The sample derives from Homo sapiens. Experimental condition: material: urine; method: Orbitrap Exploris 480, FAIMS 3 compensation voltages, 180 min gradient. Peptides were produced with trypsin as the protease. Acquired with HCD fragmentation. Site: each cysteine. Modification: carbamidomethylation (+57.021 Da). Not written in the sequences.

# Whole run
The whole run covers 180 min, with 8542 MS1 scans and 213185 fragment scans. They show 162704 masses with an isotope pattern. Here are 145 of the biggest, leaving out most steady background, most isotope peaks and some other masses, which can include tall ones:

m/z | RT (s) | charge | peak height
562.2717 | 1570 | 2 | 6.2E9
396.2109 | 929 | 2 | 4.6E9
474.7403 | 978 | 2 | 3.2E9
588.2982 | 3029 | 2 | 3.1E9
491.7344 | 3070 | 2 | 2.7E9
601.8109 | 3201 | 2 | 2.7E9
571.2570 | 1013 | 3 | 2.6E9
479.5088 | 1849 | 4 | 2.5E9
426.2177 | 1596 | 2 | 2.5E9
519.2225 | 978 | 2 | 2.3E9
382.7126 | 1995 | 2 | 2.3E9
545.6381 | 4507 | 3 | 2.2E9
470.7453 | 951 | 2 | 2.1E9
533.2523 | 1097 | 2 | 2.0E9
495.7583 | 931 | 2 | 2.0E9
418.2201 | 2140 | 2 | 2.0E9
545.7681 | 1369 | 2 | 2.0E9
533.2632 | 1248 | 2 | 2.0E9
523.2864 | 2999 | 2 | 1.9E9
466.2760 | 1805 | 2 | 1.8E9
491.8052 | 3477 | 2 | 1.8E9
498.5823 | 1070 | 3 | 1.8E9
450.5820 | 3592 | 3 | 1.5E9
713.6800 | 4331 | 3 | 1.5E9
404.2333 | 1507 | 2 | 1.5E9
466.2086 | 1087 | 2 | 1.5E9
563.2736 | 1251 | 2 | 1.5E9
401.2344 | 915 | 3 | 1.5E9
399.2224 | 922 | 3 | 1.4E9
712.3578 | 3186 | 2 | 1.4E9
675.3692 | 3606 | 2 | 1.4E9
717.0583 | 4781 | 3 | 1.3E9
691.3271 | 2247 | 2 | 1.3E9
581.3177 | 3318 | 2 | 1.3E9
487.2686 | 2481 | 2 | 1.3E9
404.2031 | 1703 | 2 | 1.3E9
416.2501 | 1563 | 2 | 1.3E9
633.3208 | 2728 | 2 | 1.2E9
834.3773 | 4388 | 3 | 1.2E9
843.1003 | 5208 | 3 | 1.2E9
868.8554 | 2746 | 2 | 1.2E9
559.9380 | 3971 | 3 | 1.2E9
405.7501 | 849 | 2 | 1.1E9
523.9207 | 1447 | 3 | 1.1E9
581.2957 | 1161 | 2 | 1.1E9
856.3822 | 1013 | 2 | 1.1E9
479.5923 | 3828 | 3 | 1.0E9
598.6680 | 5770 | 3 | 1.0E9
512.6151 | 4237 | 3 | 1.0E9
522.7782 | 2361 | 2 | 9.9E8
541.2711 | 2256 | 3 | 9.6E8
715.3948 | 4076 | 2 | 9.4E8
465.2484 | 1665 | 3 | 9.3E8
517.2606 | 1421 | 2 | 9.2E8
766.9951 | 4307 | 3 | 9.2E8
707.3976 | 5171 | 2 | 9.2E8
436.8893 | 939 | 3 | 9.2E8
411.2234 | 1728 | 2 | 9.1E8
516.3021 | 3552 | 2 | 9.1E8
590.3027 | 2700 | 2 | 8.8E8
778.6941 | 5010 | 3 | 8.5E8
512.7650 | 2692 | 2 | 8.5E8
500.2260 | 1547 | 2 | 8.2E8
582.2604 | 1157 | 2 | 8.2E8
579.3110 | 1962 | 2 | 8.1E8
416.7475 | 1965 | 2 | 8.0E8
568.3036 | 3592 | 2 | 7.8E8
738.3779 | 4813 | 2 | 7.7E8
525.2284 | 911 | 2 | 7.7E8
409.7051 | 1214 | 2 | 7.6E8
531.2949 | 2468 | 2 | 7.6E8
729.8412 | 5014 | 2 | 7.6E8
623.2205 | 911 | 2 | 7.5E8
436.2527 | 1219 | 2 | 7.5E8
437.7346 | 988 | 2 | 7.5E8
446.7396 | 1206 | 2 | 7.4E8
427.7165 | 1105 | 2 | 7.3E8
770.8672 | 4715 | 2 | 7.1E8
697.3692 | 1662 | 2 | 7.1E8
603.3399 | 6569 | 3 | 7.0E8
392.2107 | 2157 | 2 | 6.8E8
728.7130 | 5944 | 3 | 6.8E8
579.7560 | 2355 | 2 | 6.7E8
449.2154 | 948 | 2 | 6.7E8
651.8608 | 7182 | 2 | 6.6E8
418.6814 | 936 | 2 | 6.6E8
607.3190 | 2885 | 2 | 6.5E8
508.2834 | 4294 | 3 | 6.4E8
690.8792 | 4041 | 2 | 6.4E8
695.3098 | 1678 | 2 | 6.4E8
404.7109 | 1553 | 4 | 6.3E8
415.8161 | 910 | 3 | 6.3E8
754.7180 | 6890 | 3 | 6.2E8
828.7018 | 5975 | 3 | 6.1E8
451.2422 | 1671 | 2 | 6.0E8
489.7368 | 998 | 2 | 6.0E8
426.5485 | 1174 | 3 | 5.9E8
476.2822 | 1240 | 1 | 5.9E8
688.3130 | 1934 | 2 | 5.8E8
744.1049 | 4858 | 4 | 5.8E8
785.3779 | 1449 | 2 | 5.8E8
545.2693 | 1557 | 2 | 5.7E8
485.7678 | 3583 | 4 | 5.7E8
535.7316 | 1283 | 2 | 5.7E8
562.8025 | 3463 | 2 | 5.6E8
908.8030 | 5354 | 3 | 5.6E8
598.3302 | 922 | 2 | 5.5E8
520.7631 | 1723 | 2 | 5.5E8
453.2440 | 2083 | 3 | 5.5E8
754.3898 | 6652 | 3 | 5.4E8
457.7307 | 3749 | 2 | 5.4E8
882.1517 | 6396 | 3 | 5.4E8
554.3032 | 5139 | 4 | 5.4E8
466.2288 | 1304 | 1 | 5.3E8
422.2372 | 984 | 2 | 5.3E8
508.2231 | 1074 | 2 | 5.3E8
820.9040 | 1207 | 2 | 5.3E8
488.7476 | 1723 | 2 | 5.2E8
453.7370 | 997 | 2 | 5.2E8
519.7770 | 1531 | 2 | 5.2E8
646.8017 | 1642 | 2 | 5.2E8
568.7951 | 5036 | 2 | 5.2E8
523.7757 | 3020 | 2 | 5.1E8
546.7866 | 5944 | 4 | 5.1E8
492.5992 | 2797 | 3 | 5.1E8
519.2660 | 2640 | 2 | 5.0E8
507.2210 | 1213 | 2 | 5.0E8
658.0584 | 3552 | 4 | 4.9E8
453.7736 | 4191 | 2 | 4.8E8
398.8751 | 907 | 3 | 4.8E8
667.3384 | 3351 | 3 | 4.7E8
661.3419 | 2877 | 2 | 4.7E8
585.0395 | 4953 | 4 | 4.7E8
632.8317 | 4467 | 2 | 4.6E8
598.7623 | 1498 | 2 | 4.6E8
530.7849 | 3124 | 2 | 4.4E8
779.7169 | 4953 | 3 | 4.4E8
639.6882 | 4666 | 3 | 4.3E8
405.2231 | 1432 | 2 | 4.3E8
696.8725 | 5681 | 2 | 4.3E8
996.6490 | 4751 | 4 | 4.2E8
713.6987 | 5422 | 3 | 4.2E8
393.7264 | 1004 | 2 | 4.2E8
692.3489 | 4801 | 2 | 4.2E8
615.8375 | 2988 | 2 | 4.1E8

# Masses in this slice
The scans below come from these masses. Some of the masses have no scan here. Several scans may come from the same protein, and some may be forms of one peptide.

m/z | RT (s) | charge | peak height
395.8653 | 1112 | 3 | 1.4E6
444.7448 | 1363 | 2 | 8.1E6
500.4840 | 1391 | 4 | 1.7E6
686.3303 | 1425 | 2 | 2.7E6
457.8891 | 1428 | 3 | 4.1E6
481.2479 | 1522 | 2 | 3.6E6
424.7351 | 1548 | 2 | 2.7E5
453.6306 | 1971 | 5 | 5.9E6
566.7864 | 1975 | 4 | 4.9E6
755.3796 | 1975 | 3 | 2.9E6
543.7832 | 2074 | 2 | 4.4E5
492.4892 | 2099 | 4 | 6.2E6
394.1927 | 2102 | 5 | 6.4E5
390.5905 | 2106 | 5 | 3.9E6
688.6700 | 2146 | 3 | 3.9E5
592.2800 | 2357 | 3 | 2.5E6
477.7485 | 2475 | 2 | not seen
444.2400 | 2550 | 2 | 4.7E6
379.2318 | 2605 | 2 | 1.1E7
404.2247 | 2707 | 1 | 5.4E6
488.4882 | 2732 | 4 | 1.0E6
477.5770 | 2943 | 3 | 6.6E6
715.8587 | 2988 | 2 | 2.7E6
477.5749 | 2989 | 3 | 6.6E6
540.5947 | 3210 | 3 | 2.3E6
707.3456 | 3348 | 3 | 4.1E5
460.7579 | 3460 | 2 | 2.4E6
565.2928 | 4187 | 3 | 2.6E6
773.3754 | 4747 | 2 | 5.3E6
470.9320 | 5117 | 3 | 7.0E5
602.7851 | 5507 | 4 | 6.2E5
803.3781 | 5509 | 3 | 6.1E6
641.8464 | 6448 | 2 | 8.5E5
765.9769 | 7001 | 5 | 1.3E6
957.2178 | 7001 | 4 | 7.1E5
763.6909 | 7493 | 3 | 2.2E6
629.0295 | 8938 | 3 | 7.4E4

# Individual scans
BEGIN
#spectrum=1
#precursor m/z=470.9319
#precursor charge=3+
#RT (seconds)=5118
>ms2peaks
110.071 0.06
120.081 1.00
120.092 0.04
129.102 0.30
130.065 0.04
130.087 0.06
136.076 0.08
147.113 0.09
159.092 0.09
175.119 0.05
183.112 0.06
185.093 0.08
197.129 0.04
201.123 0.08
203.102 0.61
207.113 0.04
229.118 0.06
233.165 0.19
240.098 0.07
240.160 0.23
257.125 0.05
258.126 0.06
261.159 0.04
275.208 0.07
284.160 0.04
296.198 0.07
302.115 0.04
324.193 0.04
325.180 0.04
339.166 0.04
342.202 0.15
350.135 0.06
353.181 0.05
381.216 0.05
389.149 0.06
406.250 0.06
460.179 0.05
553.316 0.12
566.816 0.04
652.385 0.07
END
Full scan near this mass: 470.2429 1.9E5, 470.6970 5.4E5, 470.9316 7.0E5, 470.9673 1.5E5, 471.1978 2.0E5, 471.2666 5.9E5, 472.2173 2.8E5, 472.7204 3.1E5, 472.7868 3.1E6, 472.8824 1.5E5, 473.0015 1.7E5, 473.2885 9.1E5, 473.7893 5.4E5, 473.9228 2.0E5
Candidate: FLQQLEVFMKK
Posterior probability: 99%
Peak assignments: 147.113 (y1); 275.208 (y2); 406.250 (y3); 553.316 (y4); 652.385 (y5); 261.159 (b2); 129.102 (y1-H2O); 130.087 (y1-NH3); 566.816 (y9-H2O++); 233.165 (a2); 324.193 (internal LEV-H2O); 342.202 (internal LEV); 120.081 (imm F)

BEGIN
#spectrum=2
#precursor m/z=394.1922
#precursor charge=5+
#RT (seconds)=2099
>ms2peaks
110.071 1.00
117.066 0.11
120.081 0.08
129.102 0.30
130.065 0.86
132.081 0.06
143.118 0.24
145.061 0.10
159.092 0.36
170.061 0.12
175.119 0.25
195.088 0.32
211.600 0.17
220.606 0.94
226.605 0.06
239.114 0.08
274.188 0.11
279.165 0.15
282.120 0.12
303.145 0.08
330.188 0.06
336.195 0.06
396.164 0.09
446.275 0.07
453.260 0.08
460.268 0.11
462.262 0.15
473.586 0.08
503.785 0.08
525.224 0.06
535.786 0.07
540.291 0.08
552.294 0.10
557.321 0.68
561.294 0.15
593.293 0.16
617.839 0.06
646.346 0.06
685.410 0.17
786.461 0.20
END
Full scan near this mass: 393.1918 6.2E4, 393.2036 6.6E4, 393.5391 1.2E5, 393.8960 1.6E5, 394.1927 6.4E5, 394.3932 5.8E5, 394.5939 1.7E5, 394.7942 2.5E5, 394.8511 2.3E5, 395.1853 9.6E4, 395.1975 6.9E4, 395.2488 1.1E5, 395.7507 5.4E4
Candidate: HGSWGSGLDM(ox)HTKPWVR
Posterior probability: 99%
Peak assignments: 175.119 (y1); 274.188 (y2); 460.268 (y3); 557.321 (y4); 279.165 (y4++); 685.410 (y5); 786.461 (y6); 462.262 (y7++); 535.786 (y8++); 593.293 (y9++); 195.088 (b2); 282.120 (b3); 525.224 (b5); 540.291 (y4-NH3); 453.260 (y7-H2O++); 503.785 (y8-CH4SO++); 561.294 (y9-CH4SO++); 117.066 (internal GS-CO); 145.061 (internal GS); 239.114 (internal HT); 110.071 (imm H); 159.092 (imm W)

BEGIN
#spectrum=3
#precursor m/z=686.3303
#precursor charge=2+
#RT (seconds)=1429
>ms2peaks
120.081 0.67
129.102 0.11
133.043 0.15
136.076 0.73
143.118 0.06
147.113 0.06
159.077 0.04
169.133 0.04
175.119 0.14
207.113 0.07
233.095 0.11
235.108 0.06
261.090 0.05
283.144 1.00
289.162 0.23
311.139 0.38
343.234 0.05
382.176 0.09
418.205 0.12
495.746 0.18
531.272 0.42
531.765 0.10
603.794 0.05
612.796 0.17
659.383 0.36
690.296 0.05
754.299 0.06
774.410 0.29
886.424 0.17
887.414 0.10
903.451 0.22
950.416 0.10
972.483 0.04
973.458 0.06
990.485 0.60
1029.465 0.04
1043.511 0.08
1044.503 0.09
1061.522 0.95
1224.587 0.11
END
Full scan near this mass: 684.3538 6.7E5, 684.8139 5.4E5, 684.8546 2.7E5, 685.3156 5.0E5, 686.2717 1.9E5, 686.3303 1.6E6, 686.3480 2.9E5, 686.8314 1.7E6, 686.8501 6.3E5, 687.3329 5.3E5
Candidate: FYASEDKLENR
Posterior probability: 99%
Peak assignments: 175.119 (y1); 289.162 (y2); 418.205 (y3); 659.383 (y5); 774.410 (y6); 903.451 (y7); 990.485 (y8); 495.746 (y8++); 1061.522 (y9); 1224.587 (y10); 612.796 (y10++); 311.139 (b2); 382.176 (b3); 886.424 (y7-NH3); 972.483 (y8-H2O); 973.458 (y8-NH3); 1043.511 (y9-H2O); 1044.503 (y9-NH3); 603.794 (y10-H2O++); 283.144 (a2); 159.077 (internal AS); 207.113 (internal YA-CO); 235.108 (internal YA); 120.081 (imm F); 136.076 (imm Y)

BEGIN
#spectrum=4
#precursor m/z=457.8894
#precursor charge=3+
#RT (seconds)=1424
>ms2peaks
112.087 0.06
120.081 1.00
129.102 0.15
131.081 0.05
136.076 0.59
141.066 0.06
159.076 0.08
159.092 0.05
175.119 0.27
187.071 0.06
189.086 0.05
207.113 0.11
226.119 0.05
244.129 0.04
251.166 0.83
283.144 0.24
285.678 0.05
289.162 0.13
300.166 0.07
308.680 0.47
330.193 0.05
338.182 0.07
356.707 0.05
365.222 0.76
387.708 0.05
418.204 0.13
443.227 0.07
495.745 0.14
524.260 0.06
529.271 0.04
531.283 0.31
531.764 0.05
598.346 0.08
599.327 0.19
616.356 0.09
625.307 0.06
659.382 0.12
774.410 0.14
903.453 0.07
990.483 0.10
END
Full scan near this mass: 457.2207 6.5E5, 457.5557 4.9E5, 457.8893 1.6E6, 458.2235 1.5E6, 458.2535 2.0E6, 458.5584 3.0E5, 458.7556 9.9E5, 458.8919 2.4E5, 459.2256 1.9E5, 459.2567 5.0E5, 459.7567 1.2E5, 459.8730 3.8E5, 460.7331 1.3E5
Same neutral mass as scan 3, in a different charge state and at about the same time. The peaks in common include scan 3's y1, y2, y3, y5, y6, y7, y8 and y8++.
Candidate: FYASEDKLENR
Posterior probability: 99%
Peak assignments: 175.119 (y1); 289.162 (y2); 418.204 (y3); 531.283 (y4); 659.382 (y5); 330.193 (y5++); 774.410 (y6); 387.708 (y6++); 903.453 (y7); 990.483 (y8); 495.745 (y8++); 443.227 (y7-H2O++); 283.144 (a2); 131.081 (internal AS-CO); 141.066 (internal AS-H2O); 159.076 (internal AS); 244.129 (internal DK); 112.087 (imm R-NH3); 120.081 (imm F); 136.076 (imm Y)

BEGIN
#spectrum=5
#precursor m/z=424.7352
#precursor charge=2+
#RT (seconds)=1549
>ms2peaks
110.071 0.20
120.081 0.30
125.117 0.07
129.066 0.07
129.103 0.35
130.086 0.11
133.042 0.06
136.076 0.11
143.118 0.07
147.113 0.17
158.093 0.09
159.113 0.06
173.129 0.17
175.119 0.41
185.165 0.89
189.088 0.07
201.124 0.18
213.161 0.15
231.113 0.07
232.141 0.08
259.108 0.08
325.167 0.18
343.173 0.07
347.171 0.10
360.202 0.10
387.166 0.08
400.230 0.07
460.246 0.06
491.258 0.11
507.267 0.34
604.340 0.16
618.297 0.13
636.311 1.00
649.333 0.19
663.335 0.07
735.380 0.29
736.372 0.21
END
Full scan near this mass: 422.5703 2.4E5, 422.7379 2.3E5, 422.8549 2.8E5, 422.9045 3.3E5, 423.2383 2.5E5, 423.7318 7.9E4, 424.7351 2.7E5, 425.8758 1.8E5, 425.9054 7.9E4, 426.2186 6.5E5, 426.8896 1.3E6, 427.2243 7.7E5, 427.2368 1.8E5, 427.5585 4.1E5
Candidate: LVEFQGR
Posterior probability: 99%
Peak assignments: 175.119 (y1); 232.141 (y2); 360.202 (y3); 507.267 (y4); 636.311 (y5); 735.380 (y6); 213.161 (b2); 158.093 (y1-NH3); 343.173 (y3-NH3); 618.297 (y5-H2O); 185.165 (a2); 120.081 (imm F)

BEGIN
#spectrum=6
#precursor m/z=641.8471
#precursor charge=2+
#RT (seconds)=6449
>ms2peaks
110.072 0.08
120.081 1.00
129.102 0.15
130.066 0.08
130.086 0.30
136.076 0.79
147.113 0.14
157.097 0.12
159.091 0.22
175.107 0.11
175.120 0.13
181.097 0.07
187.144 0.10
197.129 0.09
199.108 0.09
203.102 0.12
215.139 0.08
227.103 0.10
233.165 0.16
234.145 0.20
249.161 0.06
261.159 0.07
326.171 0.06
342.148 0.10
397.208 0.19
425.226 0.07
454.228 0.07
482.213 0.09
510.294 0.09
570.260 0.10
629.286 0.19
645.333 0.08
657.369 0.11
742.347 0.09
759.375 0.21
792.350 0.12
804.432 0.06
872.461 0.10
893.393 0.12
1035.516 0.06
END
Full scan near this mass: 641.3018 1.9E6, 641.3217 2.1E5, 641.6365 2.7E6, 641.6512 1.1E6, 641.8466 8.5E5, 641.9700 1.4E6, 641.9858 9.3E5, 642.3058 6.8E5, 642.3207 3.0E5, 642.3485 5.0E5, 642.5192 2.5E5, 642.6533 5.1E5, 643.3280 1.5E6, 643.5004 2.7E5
Candidate: FLQQLEVFMK
Posterior probability: 35%
Peak assignments: 147.113 (y1); 425.226 (y3); 261.159 (b2); 129.102 (y1-H2O); 130.086 (y1-NH3); 233.165 (a2); 120.081 (imm F)

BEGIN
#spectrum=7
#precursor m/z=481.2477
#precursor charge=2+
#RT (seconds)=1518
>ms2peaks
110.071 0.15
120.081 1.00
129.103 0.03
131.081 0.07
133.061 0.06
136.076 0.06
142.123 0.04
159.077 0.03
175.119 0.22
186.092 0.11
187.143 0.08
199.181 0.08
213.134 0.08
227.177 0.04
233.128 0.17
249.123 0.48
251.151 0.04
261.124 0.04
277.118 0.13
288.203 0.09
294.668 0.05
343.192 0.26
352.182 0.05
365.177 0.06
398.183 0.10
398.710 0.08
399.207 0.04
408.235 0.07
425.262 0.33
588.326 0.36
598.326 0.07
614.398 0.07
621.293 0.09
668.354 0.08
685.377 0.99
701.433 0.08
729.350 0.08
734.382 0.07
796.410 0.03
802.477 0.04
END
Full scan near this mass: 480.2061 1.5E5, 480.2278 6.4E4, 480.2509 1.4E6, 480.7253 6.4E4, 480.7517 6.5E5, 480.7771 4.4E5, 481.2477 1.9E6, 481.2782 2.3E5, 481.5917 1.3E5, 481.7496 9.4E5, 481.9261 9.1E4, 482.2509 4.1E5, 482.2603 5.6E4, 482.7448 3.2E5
Candidate: FEPYHIR
Posterior probability: 99%
Peak assignments: 175.119 (y1); 288.203 (y2); 425.262 (y3); 588.326 (y4); 294.668 (y4++); 685.377 (y5); 343.192 (y5++); 277.118 (b2); 408.235 (y3-NH3); 668.354 (y5-NH3); 796.410 (y6-H2O); 398.710 (y6-H2O++); 249.123 (a2); 233.128 (internal PY-CO); 251.151 (internal HI); 261.124 (internal PY); 398.183 (internal PYH); 110.071 (imm H); 120.081 (imm F); 136.076 (imm Y)

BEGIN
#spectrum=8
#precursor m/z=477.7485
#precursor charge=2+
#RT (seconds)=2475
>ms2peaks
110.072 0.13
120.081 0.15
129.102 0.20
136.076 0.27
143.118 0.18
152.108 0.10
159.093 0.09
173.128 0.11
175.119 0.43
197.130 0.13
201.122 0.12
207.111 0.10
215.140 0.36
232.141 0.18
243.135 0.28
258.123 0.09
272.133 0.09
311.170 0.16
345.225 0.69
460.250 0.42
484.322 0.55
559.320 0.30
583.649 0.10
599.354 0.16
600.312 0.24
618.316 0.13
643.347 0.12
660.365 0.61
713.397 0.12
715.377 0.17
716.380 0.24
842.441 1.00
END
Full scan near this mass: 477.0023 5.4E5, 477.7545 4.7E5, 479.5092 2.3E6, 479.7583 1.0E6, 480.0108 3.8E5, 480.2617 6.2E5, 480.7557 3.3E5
Candidate: not identified

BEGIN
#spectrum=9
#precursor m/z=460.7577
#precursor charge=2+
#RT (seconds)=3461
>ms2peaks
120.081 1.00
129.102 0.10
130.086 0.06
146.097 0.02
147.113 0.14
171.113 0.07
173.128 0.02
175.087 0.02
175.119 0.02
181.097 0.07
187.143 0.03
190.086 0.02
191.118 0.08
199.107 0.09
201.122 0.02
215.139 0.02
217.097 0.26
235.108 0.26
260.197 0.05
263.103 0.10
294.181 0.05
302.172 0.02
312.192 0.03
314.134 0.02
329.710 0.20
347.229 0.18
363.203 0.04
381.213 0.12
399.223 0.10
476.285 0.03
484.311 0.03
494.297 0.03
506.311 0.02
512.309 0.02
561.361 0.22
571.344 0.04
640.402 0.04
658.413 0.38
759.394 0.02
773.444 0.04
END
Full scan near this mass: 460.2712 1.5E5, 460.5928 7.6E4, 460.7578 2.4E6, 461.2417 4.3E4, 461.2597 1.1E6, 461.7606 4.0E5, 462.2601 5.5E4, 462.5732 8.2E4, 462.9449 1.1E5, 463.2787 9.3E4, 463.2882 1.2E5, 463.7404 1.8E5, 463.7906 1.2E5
Candidate: FDPTISLK
Posterior probability: 99%
Peak assignments: 147.113 (y1); 260.197 (y2); 347.229 (y3); 561.361 (y5); 658.413 (y6); 329.710 (y6++); 773.444 (y7); 263.103 (b2); 129.102 (y1-H2O); 130.086 (y1-NH3); 640.402 (y6-H2O); 235.108 (a2); 171.113 (internal PT-CO); 173.128 (internal IS-CO); 181.097 (internal PT-H2O); 187.143 (internal TI-CO); 199.107 (internal PT); 201.122 (internal IS); 215.139 (internal TI); 294.181 (internal PTI-H2O); 302.172 (internal TIS); 312.192 (internal PTI); 314.134 (internal DPT); 399.223 (internal PTIS); 512.309 (internal PTISL); 120.081 (imm F)

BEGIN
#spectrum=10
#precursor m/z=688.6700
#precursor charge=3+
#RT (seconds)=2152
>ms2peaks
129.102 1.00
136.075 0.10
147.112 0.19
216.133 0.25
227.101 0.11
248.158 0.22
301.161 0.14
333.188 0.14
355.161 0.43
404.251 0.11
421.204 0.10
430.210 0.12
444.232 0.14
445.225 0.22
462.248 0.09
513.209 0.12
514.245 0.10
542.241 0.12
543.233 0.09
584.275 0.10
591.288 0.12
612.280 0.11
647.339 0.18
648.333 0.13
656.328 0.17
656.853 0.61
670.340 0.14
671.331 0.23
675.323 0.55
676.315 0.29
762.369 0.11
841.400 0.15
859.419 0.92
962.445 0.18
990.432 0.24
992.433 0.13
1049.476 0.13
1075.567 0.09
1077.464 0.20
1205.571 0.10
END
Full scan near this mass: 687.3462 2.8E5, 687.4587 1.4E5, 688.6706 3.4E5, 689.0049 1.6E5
Candidate: SGRPYNPSMSKPDGWGVTK
Posterior probability: 99%
Peak assignments: 147.112 (y1); 248.158 (y2); 404.251 (y4); 647.339 (y6); 762.369 (y7); 301.161 (b3); 675.323 (b6); 859.419 (b8); 430.210 (b8++); 990.432 (b9); 1077.464 (b10); 1205.571 (b11); 129.102 (y1-H2O); 841.400 (b8-H2O); 421.204 (b8-H2O++); 962.445 (a9); 1049.476 (a10); 513.209 (internal PDGWG); 612.280 (internal PDGWGV); 136.075 (imm Y)

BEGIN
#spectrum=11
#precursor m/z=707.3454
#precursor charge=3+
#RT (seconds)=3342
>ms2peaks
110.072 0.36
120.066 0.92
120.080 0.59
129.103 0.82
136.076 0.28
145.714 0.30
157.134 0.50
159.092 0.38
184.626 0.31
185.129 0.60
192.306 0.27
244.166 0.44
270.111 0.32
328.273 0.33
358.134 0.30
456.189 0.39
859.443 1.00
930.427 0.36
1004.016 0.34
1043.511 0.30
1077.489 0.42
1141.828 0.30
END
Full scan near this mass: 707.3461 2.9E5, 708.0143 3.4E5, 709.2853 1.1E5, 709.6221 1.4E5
Candidate: unassigned

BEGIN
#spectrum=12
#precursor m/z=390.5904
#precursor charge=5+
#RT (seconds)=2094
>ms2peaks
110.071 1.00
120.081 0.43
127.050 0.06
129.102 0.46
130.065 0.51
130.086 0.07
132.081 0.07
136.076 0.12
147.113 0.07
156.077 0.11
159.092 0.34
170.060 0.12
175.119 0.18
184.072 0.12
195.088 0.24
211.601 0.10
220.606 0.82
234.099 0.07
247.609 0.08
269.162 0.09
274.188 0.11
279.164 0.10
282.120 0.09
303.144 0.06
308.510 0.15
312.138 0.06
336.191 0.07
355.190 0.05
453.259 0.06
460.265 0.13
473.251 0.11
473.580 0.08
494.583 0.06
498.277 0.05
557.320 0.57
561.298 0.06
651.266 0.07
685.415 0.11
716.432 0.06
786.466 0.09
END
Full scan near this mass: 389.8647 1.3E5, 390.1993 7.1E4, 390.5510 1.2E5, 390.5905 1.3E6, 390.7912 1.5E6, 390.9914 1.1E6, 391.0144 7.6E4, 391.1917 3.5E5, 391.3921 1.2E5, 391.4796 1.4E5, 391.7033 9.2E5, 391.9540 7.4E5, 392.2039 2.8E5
Candidate: HGSWGS(-h2o)GLDM(ox)HTKPWVR
Posterior probability: 30%
Other possibilities: HGSWGSGLDM(ox)HT(-h2o)KPWVR 25%; HGSWGSGLD(-h2o)M(ox)HTKPWVR 20%; HGS(-h2o)WGSGLDM(ox)HTKPWVR 5%
The peaks do not settle the modification site.
Peak assignments for the leading candidate: 175.119 (y1); 274.188 (y2); 460.265 (y3); 557.320 (y4); 279.164 (y4++); 685.415 (y5); 786.466 (y6); 308.510 (y7+++); 494.583 (y13+++); 195.088 (b2); 282.120 (b3); 651.266 (b7); 453.259 (y7-H2O++); 127.050 (internal GS(-h2o)); 184.072 (internal GS(-h2o)G); 110.071 (imm H); 159.092 (imm W)

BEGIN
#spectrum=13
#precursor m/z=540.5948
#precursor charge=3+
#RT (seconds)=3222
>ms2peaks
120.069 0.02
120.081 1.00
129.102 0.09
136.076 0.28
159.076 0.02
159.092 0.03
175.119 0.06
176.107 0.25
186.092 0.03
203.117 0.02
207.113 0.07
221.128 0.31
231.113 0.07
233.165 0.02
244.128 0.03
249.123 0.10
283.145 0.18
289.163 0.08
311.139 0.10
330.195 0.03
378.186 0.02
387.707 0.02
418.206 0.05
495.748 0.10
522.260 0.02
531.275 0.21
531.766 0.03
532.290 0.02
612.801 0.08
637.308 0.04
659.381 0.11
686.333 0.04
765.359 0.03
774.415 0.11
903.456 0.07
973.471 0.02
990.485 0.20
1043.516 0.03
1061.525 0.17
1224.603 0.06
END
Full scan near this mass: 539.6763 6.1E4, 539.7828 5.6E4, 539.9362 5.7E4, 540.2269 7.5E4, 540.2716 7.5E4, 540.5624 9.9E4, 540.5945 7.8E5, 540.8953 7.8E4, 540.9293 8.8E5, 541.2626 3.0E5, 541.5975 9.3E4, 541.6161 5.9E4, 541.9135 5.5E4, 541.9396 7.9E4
Against scan 4, the neutral mass is about 248.12 Da heavier. The peaks in common include that scan's y3, y5, y5++, y6, y6++, y7, y8 and y8++.
Candidate: FTFYASEDKLENR
Posterior probability: 99%
Peak assignments: 175.119 (y1); 289.163 (y2); 418.206 (y3); 659.381 (y5); 330.195 (y5++); 774.415 (y6); 387.707 (y6++); 903.456 (y7); 990.485 (y8); 495.748 (y8++); 1061.525 (y9); 531.275 (y9++); 1224.603 (y10); 612.801 (y10++); 686.333 (y11++); 249.123 (b2); 973.471 (y8-NH3); 1043.516 (y9-H2O); 522.260 (y9-H2O++); 231.113 (b2-H2O); 378.186 (b3-H2O); 221.128 (a2); 159.076 (internal AS); 244.128 (internal DK); 283.145 (internal FY-CO); 311.139 (internal FY); 120.081 (imm F); 136.076 (imm Y)

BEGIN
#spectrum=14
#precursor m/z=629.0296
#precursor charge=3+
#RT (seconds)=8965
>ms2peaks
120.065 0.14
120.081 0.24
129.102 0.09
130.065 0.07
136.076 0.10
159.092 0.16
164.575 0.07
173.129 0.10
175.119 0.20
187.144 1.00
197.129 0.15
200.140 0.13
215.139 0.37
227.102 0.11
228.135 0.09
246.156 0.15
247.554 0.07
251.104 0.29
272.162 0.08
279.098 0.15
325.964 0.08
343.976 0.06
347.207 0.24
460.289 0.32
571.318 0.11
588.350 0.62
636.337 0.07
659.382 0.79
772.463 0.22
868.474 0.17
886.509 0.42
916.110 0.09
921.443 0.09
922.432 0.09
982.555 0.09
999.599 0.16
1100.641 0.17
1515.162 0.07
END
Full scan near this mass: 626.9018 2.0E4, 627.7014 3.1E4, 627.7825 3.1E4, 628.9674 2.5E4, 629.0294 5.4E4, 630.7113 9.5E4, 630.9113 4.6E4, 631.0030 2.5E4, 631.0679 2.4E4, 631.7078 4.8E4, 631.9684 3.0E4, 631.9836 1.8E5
Candidate: TLGALESLTLNLAQLTAR
Posterior probability: 99%
Peak assignments: 175.119 (y1); 246.156 (y2); 347.207 (y3); 460.289 (y4); 588.350 (y5); 659.382 (y6); 772.463 (y7); 886.509 (y8); 999.599 (y9); 1100.641 (y10); 215.139 (b2); 272.162 (b3); 571.318 (y5-NH3); 982.555 (y9-NH3); 197.129 (b2-H2O); 868.474 (b9-H2O); 187.144 (a2); 200.140 (internal LN-CO); 228.135 (internal LN)

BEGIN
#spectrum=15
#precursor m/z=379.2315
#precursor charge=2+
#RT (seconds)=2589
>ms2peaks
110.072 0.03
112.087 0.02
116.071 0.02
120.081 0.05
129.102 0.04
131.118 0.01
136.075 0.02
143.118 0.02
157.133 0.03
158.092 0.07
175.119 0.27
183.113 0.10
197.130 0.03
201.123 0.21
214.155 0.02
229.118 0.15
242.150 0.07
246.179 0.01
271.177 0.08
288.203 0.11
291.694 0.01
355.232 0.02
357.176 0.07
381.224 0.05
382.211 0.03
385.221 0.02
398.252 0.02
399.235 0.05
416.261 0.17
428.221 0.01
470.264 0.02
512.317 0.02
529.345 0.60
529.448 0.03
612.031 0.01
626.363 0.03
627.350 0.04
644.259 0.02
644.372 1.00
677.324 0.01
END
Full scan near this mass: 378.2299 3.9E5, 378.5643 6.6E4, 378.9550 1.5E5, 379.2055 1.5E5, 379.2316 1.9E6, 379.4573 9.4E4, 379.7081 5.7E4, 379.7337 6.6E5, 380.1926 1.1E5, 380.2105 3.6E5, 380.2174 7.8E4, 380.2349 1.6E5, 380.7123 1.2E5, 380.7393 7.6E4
Candidate: LDLAGLR
Posterior probability: 90%
Other possibilities: LDIAAVR 10%
More than one peptide fits the precursor and some of the fragments.
Peak assignments for the leading candidate: 175.119 (y1); 288.203 (y2); 416.261 (y4); 529.345 (y5); 644.372 (y6); 229.118 (b2); 470.264 (b5); 158.092 (y1-NH3); 271.177 (y2-NH3); 398.252 (y4-H2O); 399.235 (y4-NH3); 512.317 (y5-NH3); 626.363 (y6-H2O); 627.350 (y6-NH3); 201.123 (a2); 242.150 (internal LAG); 355.232 (internal LAGL); 357.176 (internal DLAG); 112.087 (imm R-NH3)

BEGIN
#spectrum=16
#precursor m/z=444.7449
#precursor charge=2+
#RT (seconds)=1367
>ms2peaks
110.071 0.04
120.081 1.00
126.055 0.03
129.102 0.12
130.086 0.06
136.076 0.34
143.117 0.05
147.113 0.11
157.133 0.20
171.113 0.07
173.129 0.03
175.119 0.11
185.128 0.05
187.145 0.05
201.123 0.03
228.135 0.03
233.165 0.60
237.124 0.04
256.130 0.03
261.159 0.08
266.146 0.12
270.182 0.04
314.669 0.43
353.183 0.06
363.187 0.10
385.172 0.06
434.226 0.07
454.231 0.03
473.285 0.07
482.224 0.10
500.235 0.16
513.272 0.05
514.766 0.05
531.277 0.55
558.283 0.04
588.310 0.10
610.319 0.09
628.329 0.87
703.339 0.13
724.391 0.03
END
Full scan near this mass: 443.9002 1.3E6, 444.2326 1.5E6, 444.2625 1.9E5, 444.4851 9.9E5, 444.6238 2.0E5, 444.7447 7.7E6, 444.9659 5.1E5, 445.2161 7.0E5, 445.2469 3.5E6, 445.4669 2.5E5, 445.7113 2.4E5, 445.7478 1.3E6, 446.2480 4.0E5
Candidate: FLPPASEK
Posterior probability: 99%
Peak assignments: 147.113 (y1); 363.187 (y3); 434.226 (y4); 531.277 (y5); 628.329 (y6); 314.669 (y6++); 261.159 (b2); 129.102 (y1-H2O); 130.086 (y1-NH3); 610.319 (y6-H2O); 724.391 (y7-NH3); 233.165 (a2); 256.130 (internal PAS); 353.183 (internal PPAS); 385.172 (internal PASE); 482.224 (internal PPASE); 120.081 (imm F)

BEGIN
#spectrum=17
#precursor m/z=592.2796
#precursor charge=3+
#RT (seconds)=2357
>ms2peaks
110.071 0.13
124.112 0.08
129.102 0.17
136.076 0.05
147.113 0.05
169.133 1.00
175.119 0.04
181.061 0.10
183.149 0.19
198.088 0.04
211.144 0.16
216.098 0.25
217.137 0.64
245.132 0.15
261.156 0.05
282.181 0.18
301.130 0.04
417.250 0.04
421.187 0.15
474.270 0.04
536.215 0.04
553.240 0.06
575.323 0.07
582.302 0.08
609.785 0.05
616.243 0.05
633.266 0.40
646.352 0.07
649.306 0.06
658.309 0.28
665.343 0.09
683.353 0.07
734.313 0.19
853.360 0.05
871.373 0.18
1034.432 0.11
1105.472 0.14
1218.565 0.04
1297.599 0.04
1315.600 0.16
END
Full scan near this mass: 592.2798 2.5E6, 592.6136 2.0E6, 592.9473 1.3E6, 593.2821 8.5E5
Candidate: LMSQPLAYHTPDCNK
Posterior probability: 99%
Peak assignments: 147.113 (y1); 261.156 (y2); 421.187 (y3); 536.215 (y4); 633.266 (y5); 734.313 (y6); 871.373 (y7); 1034.432 (y8); 1105.472 (y9); 553.240 (y9++); 1218.565 (y10); 609.785 (y10++); 1315.600 (y11); 658.309 (y11++); 245.132 (b2); 129.102 (y1-H2O); 616.243 (y5-NH3); 853.360 (y7-H2O); 1297.599 (y11-H2O); 649.306 (y11-H2O++); 217.137 (a2); 183.149 (internal PL-CO); 198.088 (internal SQ-H2O); 211.144 (internal PL); 216.098 (internal SQ); 282.181 (internal PLA); 301.130 (internal YH); 582.302 (internal PLAYH); 683.353 (internal PLAYHT); 110.071 (imm H); 136.076 (imm Y)

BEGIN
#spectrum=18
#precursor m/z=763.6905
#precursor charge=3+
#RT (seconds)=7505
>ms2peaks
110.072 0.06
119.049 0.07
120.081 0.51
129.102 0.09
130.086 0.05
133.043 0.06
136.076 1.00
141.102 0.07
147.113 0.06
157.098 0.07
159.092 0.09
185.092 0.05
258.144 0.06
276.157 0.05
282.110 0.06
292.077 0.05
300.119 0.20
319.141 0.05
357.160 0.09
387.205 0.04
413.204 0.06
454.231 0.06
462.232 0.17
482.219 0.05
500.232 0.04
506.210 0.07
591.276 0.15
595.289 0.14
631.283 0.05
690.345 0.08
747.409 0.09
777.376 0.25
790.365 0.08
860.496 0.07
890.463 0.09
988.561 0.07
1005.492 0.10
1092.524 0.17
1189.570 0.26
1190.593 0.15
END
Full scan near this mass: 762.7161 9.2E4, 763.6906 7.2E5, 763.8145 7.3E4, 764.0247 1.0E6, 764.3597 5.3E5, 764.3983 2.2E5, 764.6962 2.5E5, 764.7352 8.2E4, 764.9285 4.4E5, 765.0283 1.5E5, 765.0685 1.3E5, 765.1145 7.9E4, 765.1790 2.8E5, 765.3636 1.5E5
Candidate: LTCMINGFYPSDISVEWEK
Posterior probability: 99%
Peak assignments: 147.113 (y1); 276.157 (y2); 462.232 (y3); 591.276 (y4); 690.345 (y5); 777.376 (y6); 890.463 (y7); 1005.492 (y8); 1092.524 (y9); 1189.570 (y10); 595.289 (y10++); 506.210 (b4); 790.365 (b7); 129.102 (y1-H2O); 130.086 (y1-NH3); 258.144 (y2-H2O); 357.160 (b3-H2O); 157.098 (internal PS-CO); 185.092 (internal PS); 282.110 (internal PSD-H2O); 292.077 (internal CM); 300.119 (internal PSD); 319.141 (internal NGF); 413.204 (internal PSDI); 500.232 (internal PSDIS); 120.081 (imm F); 133.043 (imm C(cam)); 136.076 (imm Y); 159.092 (imm W)

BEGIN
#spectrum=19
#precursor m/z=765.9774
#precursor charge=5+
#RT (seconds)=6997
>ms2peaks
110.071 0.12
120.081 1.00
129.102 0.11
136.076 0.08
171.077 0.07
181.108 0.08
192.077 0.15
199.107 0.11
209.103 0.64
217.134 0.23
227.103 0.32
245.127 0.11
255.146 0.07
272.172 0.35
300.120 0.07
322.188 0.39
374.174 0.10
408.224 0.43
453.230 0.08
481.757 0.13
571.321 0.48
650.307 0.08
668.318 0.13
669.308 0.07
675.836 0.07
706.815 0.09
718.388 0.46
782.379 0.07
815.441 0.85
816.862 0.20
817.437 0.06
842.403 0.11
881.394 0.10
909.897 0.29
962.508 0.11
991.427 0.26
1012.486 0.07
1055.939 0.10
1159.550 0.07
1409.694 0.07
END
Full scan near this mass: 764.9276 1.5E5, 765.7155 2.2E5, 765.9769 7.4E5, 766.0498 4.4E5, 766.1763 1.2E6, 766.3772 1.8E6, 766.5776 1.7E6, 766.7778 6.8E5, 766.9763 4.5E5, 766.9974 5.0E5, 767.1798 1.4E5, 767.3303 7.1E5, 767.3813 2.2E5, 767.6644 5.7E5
Candidate: AHLMSQPLAYHTPDCNKQGFIDLPEFPFGLEPR
Posterior probability: 90%
Peak assignments: 272.172 (y2); 571.321 (y5); 718.388 (y6); 815.441 (y7); 408.224 (y7++); 962.508 (y8); 481.757 (y8++); 209.103 (b2); 322.188 (b3); 453.230 (b4); 668.318 (b6); 675.836 (b12++); 842.403 (b22+++); 255.146 (y2-NH3); 650.307 (b6-H2O); 181.108 (a2); 199.107 (internal TP); 217.134 (internal FP-CO); 227.103 (internal PE); 245.127 (internal FP); 374.174 (internal PEF); 110.071 (imm H); 120.081 (imm F); 136.076 (imm Y)

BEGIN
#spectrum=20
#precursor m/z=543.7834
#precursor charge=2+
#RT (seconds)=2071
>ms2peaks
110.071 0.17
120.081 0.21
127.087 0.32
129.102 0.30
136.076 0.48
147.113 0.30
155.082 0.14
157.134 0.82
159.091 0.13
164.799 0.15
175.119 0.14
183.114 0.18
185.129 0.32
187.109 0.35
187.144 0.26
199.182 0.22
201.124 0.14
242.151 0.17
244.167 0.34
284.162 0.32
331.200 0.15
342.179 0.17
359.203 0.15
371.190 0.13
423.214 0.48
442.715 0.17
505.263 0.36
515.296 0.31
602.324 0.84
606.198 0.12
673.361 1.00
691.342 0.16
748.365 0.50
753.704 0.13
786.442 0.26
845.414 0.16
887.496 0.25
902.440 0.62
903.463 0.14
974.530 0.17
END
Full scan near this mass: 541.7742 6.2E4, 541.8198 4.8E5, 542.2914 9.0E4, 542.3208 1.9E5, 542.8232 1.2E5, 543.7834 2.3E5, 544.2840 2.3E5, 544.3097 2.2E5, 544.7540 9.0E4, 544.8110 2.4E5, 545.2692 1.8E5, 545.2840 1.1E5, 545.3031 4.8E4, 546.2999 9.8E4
Candidate: ALGPGWSSSPK
Posterior probability: 99%
Peak assignments: 147.113 (y1); 244.167 (y2); 331.200 (y3); 505.263 (y5); 691.342 (y6); 748.365 (y7); 845.414 (y8); 423.214 (y8++); 902.440 (y9); 185.129 (b2); 242.151 (b3); 129.102 (y1-H2O); 442.715 (y9-H2O++); 157.134 (a2); 159.091 (imm W)

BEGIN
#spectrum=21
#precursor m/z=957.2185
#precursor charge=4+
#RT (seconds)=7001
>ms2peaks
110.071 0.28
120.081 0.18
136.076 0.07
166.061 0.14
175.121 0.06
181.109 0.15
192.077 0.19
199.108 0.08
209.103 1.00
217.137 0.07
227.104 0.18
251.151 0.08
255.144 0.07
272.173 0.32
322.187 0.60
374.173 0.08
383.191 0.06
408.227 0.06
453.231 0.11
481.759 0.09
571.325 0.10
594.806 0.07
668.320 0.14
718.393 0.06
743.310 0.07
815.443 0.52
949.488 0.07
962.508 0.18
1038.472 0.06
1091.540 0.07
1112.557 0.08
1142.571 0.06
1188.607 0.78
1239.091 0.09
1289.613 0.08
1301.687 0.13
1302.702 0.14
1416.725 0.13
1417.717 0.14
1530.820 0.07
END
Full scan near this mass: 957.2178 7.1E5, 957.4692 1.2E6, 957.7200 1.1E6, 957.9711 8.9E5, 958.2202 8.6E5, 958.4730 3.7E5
The same neutral mass as scan 19, at another charge and at about the same time. Recurring here: that scan's b6, y2, y5, y6, y7, y7++, y8 and y8++.
Candidate: AHLMSQPLAYHTPDCNKQGFIDLPEFPFGLEPR
Posterior probability: 99%
Peak assignments: 175.121 (y1); 272.173 (y2); 571.325 (y5); 718.393 (y6); 815.443 (y7); 408.227 (y7++); 962.508 (y8); 481.759 (y8++); 1091.540 (y9); 1188.607 (y10); 594.806 (y10++); 1301.687 (y11); 1416.725 (y12); 209.103 (b2); 322.187 (b3); 453.231 (b4); 668.320 (b6); 383.191 (b7++); 949.488 (b9); 1112.557 (b10); 1142.571 (b30+++); 255.144 (y2-NH3); 1038.472 (b18-NH3++); 181.109 (a2); 199.108 (internal TP); 227.104 (internal PE); 251.151 (internal HL); 374.173 (internal PEF); 110.071 (imm H); 120.081 (imm F); 136.076 (imm Y); 1302.702 (y11 isotope); 1417.717 (y12 isotope)

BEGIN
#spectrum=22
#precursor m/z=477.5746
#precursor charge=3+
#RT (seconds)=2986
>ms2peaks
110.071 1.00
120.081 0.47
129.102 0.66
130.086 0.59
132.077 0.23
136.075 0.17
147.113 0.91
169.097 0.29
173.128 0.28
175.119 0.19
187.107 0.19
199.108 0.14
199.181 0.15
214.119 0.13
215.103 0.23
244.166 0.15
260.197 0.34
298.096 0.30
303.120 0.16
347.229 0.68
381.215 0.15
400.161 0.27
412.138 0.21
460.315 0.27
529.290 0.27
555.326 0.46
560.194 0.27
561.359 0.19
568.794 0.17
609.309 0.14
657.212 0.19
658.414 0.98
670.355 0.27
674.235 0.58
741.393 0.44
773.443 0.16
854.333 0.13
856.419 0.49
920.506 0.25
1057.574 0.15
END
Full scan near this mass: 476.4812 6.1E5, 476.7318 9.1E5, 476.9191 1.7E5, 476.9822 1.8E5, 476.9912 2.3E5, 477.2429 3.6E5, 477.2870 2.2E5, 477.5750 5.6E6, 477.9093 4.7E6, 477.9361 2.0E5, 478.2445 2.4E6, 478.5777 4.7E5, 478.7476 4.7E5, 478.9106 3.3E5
Relative to scan 9, this peptide measures about 510.20 Da heavier. Shared peaks include scan 9's y1, y2, y3, y5, y6 and y7.
Candidate: VNCHFDPTISLK
Posterior probability: 99%
Peak assignments: 147.113 (y1); 260.197 (y2); 347.229 (y3); 460.315 (y4); 561.359 (y5); 658.414 (y6); 773.443 (y7); 920.506 (y8); 1057.574 (y9); 529.290 (y9++); 609.309 (y10++); 214.119 (b2); 129.102 (y1-H2O); 130.086 (y1-NH3); 199.108 (internal PT); 298.096 (internal CH); 400.161 (internal HFD); 412.138 (internal NCH); 560.194 (internal CHFD); 110.071 (imm H); 120.081 (imm F)

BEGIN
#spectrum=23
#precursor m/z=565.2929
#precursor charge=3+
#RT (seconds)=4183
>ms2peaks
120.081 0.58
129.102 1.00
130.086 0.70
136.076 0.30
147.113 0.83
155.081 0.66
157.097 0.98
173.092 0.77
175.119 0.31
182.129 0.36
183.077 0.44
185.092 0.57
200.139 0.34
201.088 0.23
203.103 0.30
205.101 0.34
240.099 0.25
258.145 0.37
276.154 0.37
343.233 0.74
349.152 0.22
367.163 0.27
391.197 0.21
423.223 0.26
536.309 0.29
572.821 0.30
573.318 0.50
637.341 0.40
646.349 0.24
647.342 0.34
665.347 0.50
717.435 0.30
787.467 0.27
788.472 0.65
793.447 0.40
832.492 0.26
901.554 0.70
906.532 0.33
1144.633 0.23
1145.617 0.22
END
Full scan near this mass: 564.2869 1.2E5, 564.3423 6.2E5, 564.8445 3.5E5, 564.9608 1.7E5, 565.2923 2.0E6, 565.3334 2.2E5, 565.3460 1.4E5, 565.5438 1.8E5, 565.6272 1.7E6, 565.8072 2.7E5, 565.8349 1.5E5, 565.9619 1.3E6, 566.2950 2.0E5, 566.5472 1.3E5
Candidate: EATTEQQLKELFEK
Posterior probability: 99%
Peak assignments: 147.113 (y1); 276.154 (y2); 423.223 (y3); 536.309 (y4); 665.347 (y5); 793.447 (y6); 906.532 (y7); 646.349 (y10++); 201.088 (b2); 129.102 (y1-H2O); 130.086 (y1-NH3); 258.145 (y2-H2O); 647.342 (y5-H2O); 1144.633 (y9-H2O); 1145.617 (y9-NH3); 572.821 (y9-H2O++); 573.318 (y9-NH3++); 637.341 (y10-H2O++); 183.077 (b2-H2O); 173.092 (a2); 185.092 (internal TT-H2O); 203.103 (internal TT); 120.081 (imm F)

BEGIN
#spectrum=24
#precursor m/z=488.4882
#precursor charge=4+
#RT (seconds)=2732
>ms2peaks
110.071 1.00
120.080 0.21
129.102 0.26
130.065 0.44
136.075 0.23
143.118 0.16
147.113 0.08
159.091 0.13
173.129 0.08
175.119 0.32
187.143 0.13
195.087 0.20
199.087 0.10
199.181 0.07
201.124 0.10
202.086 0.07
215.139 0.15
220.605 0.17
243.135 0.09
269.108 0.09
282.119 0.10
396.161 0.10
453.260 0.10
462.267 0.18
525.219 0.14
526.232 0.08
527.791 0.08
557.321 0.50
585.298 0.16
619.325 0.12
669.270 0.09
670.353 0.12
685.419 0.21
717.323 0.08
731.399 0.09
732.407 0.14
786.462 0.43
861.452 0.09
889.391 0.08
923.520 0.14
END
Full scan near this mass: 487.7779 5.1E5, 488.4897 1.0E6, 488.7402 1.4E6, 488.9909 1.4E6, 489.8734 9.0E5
Compared with scan 2, this peptide measures about 16.00 Da lighter. Shared peaks include scan 2's b2, b3, b5, y1, y4, y5, y6 and y7++. Moved by the same mass, divided by the ion's charge: that scan's y8++ to 527.791, y9++ to 585.298.
Candidate: HGSWGSGLDMHTKPWVR
Posterior probability: 99%
Peak assignments: 175.119 (y1); 557.321 (y4); 685.419 (y5); 786.462 (y6); 923.520 (y7); 462.267 (y7++); 527.791 (y8++); 585.298 (y9++); 670.353 (y11++); 195.087 (b2); 282.119 (b3); 525.219 (b5); 669.270 (b7); 453.260 (y7-H2O++); 269.108 (internal MH); 110.071 (imm H); 159.091 (imm W)

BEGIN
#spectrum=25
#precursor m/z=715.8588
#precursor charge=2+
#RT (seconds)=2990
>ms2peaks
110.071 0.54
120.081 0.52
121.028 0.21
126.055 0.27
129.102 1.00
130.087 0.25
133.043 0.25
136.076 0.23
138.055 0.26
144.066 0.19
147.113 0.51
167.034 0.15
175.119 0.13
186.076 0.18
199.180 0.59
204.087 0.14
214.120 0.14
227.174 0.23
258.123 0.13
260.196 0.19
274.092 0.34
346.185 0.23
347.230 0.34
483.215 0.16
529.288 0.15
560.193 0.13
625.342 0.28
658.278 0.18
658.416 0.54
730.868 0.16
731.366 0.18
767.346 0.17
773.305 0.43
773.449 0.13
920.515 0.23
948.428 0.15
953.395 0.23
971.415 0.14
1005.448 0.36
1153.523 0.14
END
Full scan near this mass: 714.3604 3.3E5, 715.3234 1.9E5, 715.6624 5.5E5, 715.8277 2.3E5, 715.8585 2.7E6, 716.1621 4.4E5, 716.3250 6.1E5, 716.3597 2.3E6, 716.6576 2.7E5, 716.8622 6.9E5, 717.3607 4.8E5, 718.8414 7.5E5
The same neutral mass as scan 22, at another charge and at about the same time. Recurring here: that scan's b2, y1, y2, y3, y6, y7, y8 and y9++.
Candidate: VNCHFDPTISLK
Posterior probability: 99%
Peak assignments: 147.113 (y1); 260.196 (y2); 347.230 (y3); 658.416 (y6); 773.449 (y7); 920.515 (y8); 529.288 (y9++); 214.120 (b2); 658.278 (b5); 773.305 (b6); 971.415 (b8); 129.102 (y1-H2O); 130.087 (y1-NH3); 953.395 (b8-H2O); 1153.523 (b10-H2O); 560.193 (internal CHFD); 110.071 (imm H); 120.081 (imm F); 133.043 (imm C(cam))

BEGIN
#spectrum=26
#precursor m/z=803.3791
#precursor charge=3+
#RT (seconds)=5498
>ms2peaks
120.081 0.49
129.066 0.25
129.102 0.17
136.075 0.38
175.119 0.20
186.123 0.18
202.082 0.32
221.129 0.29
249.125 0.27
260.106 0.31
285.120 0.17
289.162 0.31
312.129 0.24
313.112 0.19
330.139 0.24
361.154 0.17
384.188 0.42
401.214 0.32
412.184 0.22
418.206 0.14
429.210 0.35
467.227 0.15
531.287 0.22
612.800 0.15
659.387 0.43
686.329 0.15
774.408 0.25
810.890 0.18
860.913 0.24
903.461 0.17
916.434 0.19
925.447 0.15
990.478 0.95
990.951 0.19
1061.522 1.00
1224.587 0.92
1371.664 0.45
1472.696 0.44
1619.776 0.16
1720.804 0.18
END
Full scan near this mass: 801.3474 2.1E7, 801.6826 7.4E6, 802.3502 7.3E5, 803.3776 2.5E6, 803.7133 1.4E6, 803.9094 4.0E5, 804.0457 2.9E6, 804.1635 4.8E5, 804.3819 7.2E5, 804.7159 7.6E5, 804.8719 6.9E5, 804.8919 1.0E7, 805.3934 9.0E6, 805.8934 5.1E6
Relative to scan 13, the neutral mass is about 788.35 Da heavier. Recurring here: that scan's y5, y6, y7, y8, y9, y10, y10++ and y11++.
Candidate: AGSNVMQTFTFYASEDKLENR
Posterior probability: 99%
Peak assignments: 175.119 (y1); 289.162 (y2); 418.206 (y3); 531.287 (y4); 659.387 (y5); 774.408 (y6); 903.461 (y7); 990.478 (y8); 1061.522 (y9); 1224.587 (y10); 612.800 (y10++); 1371.664 (y11); 686.329 (y11++); 1472.696 (y12); 1619.776 (y13); 1720.804 (y14); 860.913 (y14++); 129.066 (b2); 330.139 (b4); 429.210 (b5); 916.434 (y15-NH3++); 312.129 (b4-H2O); 313.112 (b4-NH3); 412.184 (b5-NH3); 401.214 (a5); 202.082 (internal SN); 221.129 (internal TF-CO); 249.125 (internal TF); 260.106 (internal MQ); 361.154 (internal MQT); 120.081 (imm F); 136.075 (imm Y)

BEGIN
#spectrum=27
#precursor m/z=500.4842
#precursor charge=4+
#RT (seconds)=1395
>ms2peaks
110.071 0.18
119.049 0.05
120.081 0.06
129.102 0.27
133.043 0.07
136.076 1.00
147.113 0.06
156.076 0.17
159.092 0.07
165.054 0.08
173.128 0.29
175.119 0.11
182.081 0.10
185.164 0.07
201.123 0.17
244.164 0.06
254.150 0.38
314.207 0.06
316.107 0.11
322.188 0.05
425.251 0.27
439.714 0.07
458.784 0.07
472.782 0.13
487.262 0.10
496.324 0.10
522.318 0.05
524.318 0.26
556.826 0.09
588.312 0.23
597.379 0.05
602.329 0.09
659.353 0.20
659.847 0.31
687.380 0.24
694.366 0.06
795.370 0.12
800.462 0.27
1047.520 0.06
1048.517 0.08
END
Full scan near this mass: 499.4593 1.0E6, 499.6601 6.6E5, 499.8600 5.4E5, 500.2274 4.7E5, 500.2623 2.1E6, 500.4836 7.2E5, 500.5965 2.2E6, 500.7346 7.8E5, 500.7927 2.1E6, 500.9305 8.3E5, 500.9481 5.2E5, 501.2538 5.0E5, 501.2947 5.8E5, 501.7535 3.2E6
Candidate: AHLM(ox)SQPLAYHTPDCNK
Posterior probability: 60%
Peak assignments: 147.113 (y1); 322.188 (b3); 129.102 (y1-H2O); 110.071 (imm H); 133.043 (imm C(cam)); 136.076 (imm Y)

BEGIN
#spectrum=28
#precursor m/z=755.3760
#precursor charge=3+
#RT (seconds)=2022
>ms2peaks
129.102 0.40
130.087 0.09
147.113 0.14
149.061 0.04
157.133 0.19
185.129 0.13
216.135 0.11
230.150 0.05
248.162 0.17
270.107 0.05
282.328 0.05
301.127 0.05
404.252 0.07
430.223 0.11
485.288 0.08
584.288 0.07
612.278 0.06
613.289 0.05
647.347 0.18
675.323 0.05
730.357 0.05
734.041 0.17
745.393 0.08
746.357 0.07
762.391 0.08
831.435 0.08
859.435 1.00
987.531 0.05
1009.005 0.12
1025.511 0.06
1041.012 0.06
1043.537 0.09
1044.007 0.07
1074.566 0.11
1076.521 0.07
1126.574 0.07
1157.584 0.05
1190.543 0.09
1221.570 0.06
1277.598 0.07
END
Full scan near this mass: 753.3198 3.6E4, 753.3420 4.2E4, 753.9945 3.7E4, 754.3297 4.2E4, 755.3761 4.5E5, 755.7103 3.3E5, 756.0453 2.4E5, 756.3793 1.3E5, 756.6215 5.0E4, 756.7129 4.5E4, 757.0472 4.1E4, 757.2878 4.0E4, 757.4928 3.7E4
Relative to scan 10, the neutral mass is about 200.12 Da heavier. Shared peaks include that scan's y1, y2, y4 and y6. Shifted by that mass: that scan's b9 to 1190.543 (b11 here), b10 to 1277.598 (b12 here).
Candidate: IASGRPYNPSM(ox)SKPDGWGVTK
Posterior probability: 99%
Peak assignments: 147.113 (y1); 248.162 (y2); 404.252 (y4); 647.347 (y6); 762.391 (y7); 987.531 (y9); 1074.566 (y10); 1221.570 (y11); 185.129 (b2); 485.288 (b5); 745.393 (b7); 859.435 (b8); 430.223 (b8++); 1043.537 (b10); 1190.543 (b11); 1277.598 (b12); 129.102 (y1-H2O); 130.087 (y1-NH3); 230.150 (y2-H2O); 1025.511 (b10-H2O); 1126.574 (b11-CH4SO); 157.133 (a2); 734.041 (parent-CH4SO+++); 216.135 (internal SK); 270.107 (internal PDG); 612.278 (internal PDGWGV)

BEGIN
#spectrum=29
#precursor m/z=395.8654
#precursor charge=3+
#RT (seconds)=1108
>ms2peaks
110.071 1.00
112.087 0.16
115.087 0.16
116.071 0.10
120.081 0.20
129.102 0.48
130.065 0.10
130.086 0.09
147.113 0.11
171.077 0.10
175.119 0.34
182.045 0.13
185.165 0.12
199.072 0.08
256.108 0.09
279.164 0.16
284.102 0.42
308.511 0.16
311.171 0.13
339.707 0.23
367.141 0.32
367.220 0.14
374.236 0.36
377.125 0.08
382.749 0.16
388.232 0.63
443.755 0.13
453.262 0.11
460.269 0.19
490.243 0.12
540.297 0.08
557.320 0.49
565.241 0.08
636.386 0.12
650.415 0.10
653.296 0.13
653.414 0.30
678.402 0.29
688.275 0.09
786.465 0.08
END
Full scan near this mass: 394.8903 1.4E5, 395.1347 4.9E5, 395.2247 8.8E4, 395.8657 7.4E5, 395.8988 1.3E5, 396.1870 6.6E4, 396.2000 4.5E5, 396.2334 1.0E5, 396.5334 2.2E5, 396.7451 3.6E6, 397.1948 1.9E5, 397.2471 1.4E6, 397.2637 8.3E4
Against scan 2, the neutral mass is about 781.35 Da lighter. The peaks in common include scan 2's y1, y3, y4, y4++ and y6.
Candidate: DM(ox)HTKPWVR
Posterior probability: 95%
Peak assignments: 175.119 (y1); 460.269 (y3); 557.320 (y4); 279.164 (y4++); 786.465 (y6); 308.511 (y7+++); 540.297 (y4-NH3); 453.262 (y7-H2O++); 199.072 (b2-CH4SO); 110.071 (imm H); 112.087 (imm R-NH3)

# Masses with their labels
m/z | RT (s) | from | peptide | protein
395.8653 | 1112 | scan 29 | DM(ox)HTKPWVR | BHMT
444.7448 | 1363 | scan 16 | FLPPASEK | BHMT (or a close relative)
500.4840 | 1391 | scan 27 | AHLM(ox)SQPLAYHTPDCNK (uncertain) | BHMT, if the peptide is right
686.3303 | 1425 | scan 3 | FYASEDKLENR | BHMT
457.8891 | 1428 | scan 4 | FYASEDKLENR | BHMT
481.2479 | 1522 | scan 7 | FEPYHIR | BHMT (or a close relative)
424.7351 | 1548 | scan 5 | LVEFQGR | MATN4
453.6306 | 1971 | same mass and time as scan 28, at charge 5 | IASGRPYNPSM(ox)SKPDGWGVTK | BHMT
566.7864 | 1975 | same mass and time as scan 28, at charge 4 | IASGRPYNPSM(ox)SKPDGWGVTK | BHMT
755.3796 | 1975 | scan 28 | IASGRPYNPSM(ox)SKPDGWGVTK | BHMT
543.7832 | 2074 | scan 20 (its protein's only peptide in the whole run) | ALGPGWSSSPK | FCRL1 (rests on one peptide)
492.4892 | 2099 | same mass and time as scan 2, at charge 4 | HGSWGSGLDM(ox)HTKPWVR | BHMT
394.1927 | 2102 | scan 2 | HGSWGSGLDM(ox)HTKPWVR | BHMT
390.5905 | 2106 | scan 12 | HGSWGS(-h2o)GLDM(ox)HTKPWVR (site uncertain) | BHMT
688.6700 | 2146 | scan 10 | SGRPYNPSMSKPDGWGVTK | BHMT
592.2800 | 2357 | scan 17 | LMSQPLAYHTPDCNK | BHMT
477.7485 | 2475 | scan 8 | unassigned | -
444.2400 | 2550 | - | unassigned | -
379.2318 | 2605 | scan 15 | LDLAGLR | CNTLN
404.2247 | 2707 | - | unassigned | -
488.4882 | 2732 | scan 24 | HGSWGSGLDMHTKPWVR | BHMT
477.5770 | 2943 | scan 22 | VNCHFDPTISLK | BHMT
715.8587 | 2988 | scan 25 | VNCHFDPTISLK | BHMT
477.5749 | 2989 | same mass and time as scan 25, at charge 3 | VNCHFDPTISLK | BHMT
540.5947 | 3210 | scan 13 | FTFYASEDKLENR | BHMT
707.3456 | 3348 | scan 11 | unassigned | -
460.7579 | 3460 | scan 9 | FDPTISLK | BHMT
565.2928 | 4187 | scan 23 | EATTEQQLKELFEK | BHMT
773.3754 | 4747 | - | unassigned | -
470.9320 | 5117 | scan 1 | FLQQLEVFMKK | BHMT
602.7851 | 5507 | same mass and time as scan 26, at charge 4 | AGSNVMQTFTFYASEDKLENR | BHMT
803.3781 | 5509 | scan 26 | AGSNVMQTFTFYASEDKLENR | BHMT
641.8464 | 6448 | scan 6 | FLQQLEVFMK (only a guess) | BHMT, if the peptide is right
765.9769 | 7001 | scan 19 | AHLMSQPLAYHTPDCNKQGFIDLPEFPFGLEPR | BHMT
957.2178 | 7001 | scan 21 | AHLMSQPLAYHTPDCNKQGFIDLPEFPFGLEPR | BHMT
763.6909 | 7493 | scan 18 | LTCMINGFYPSDISVEWEK | -
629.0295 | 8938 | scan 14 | TLGALESLTLNLAQLTAR | MATN4

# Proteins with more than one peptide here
- Scans 1, 2, 3, 4, 7, 9, 10, 12, 13, 16, 17, 19, 21, 22, 23, 24, 25, 26, 28 and 29: 15 peptides of Betaine--homocysteine S-methyltransferase 1 (BHMT, Q93088). These scans cover residues 66-86, 141-151, 215-226, 242-274, 302-308, 320-344, 357-377 and 387-400 of its 406 residues. 2 of the peptides could also come from a close relative. Scans 6 and 27 may belong here too.
- Scans 5 and 14: 2 peptides of Matrilin-4 (MATN4, O95460). These scans cover residues 586-610 of its 622 residues.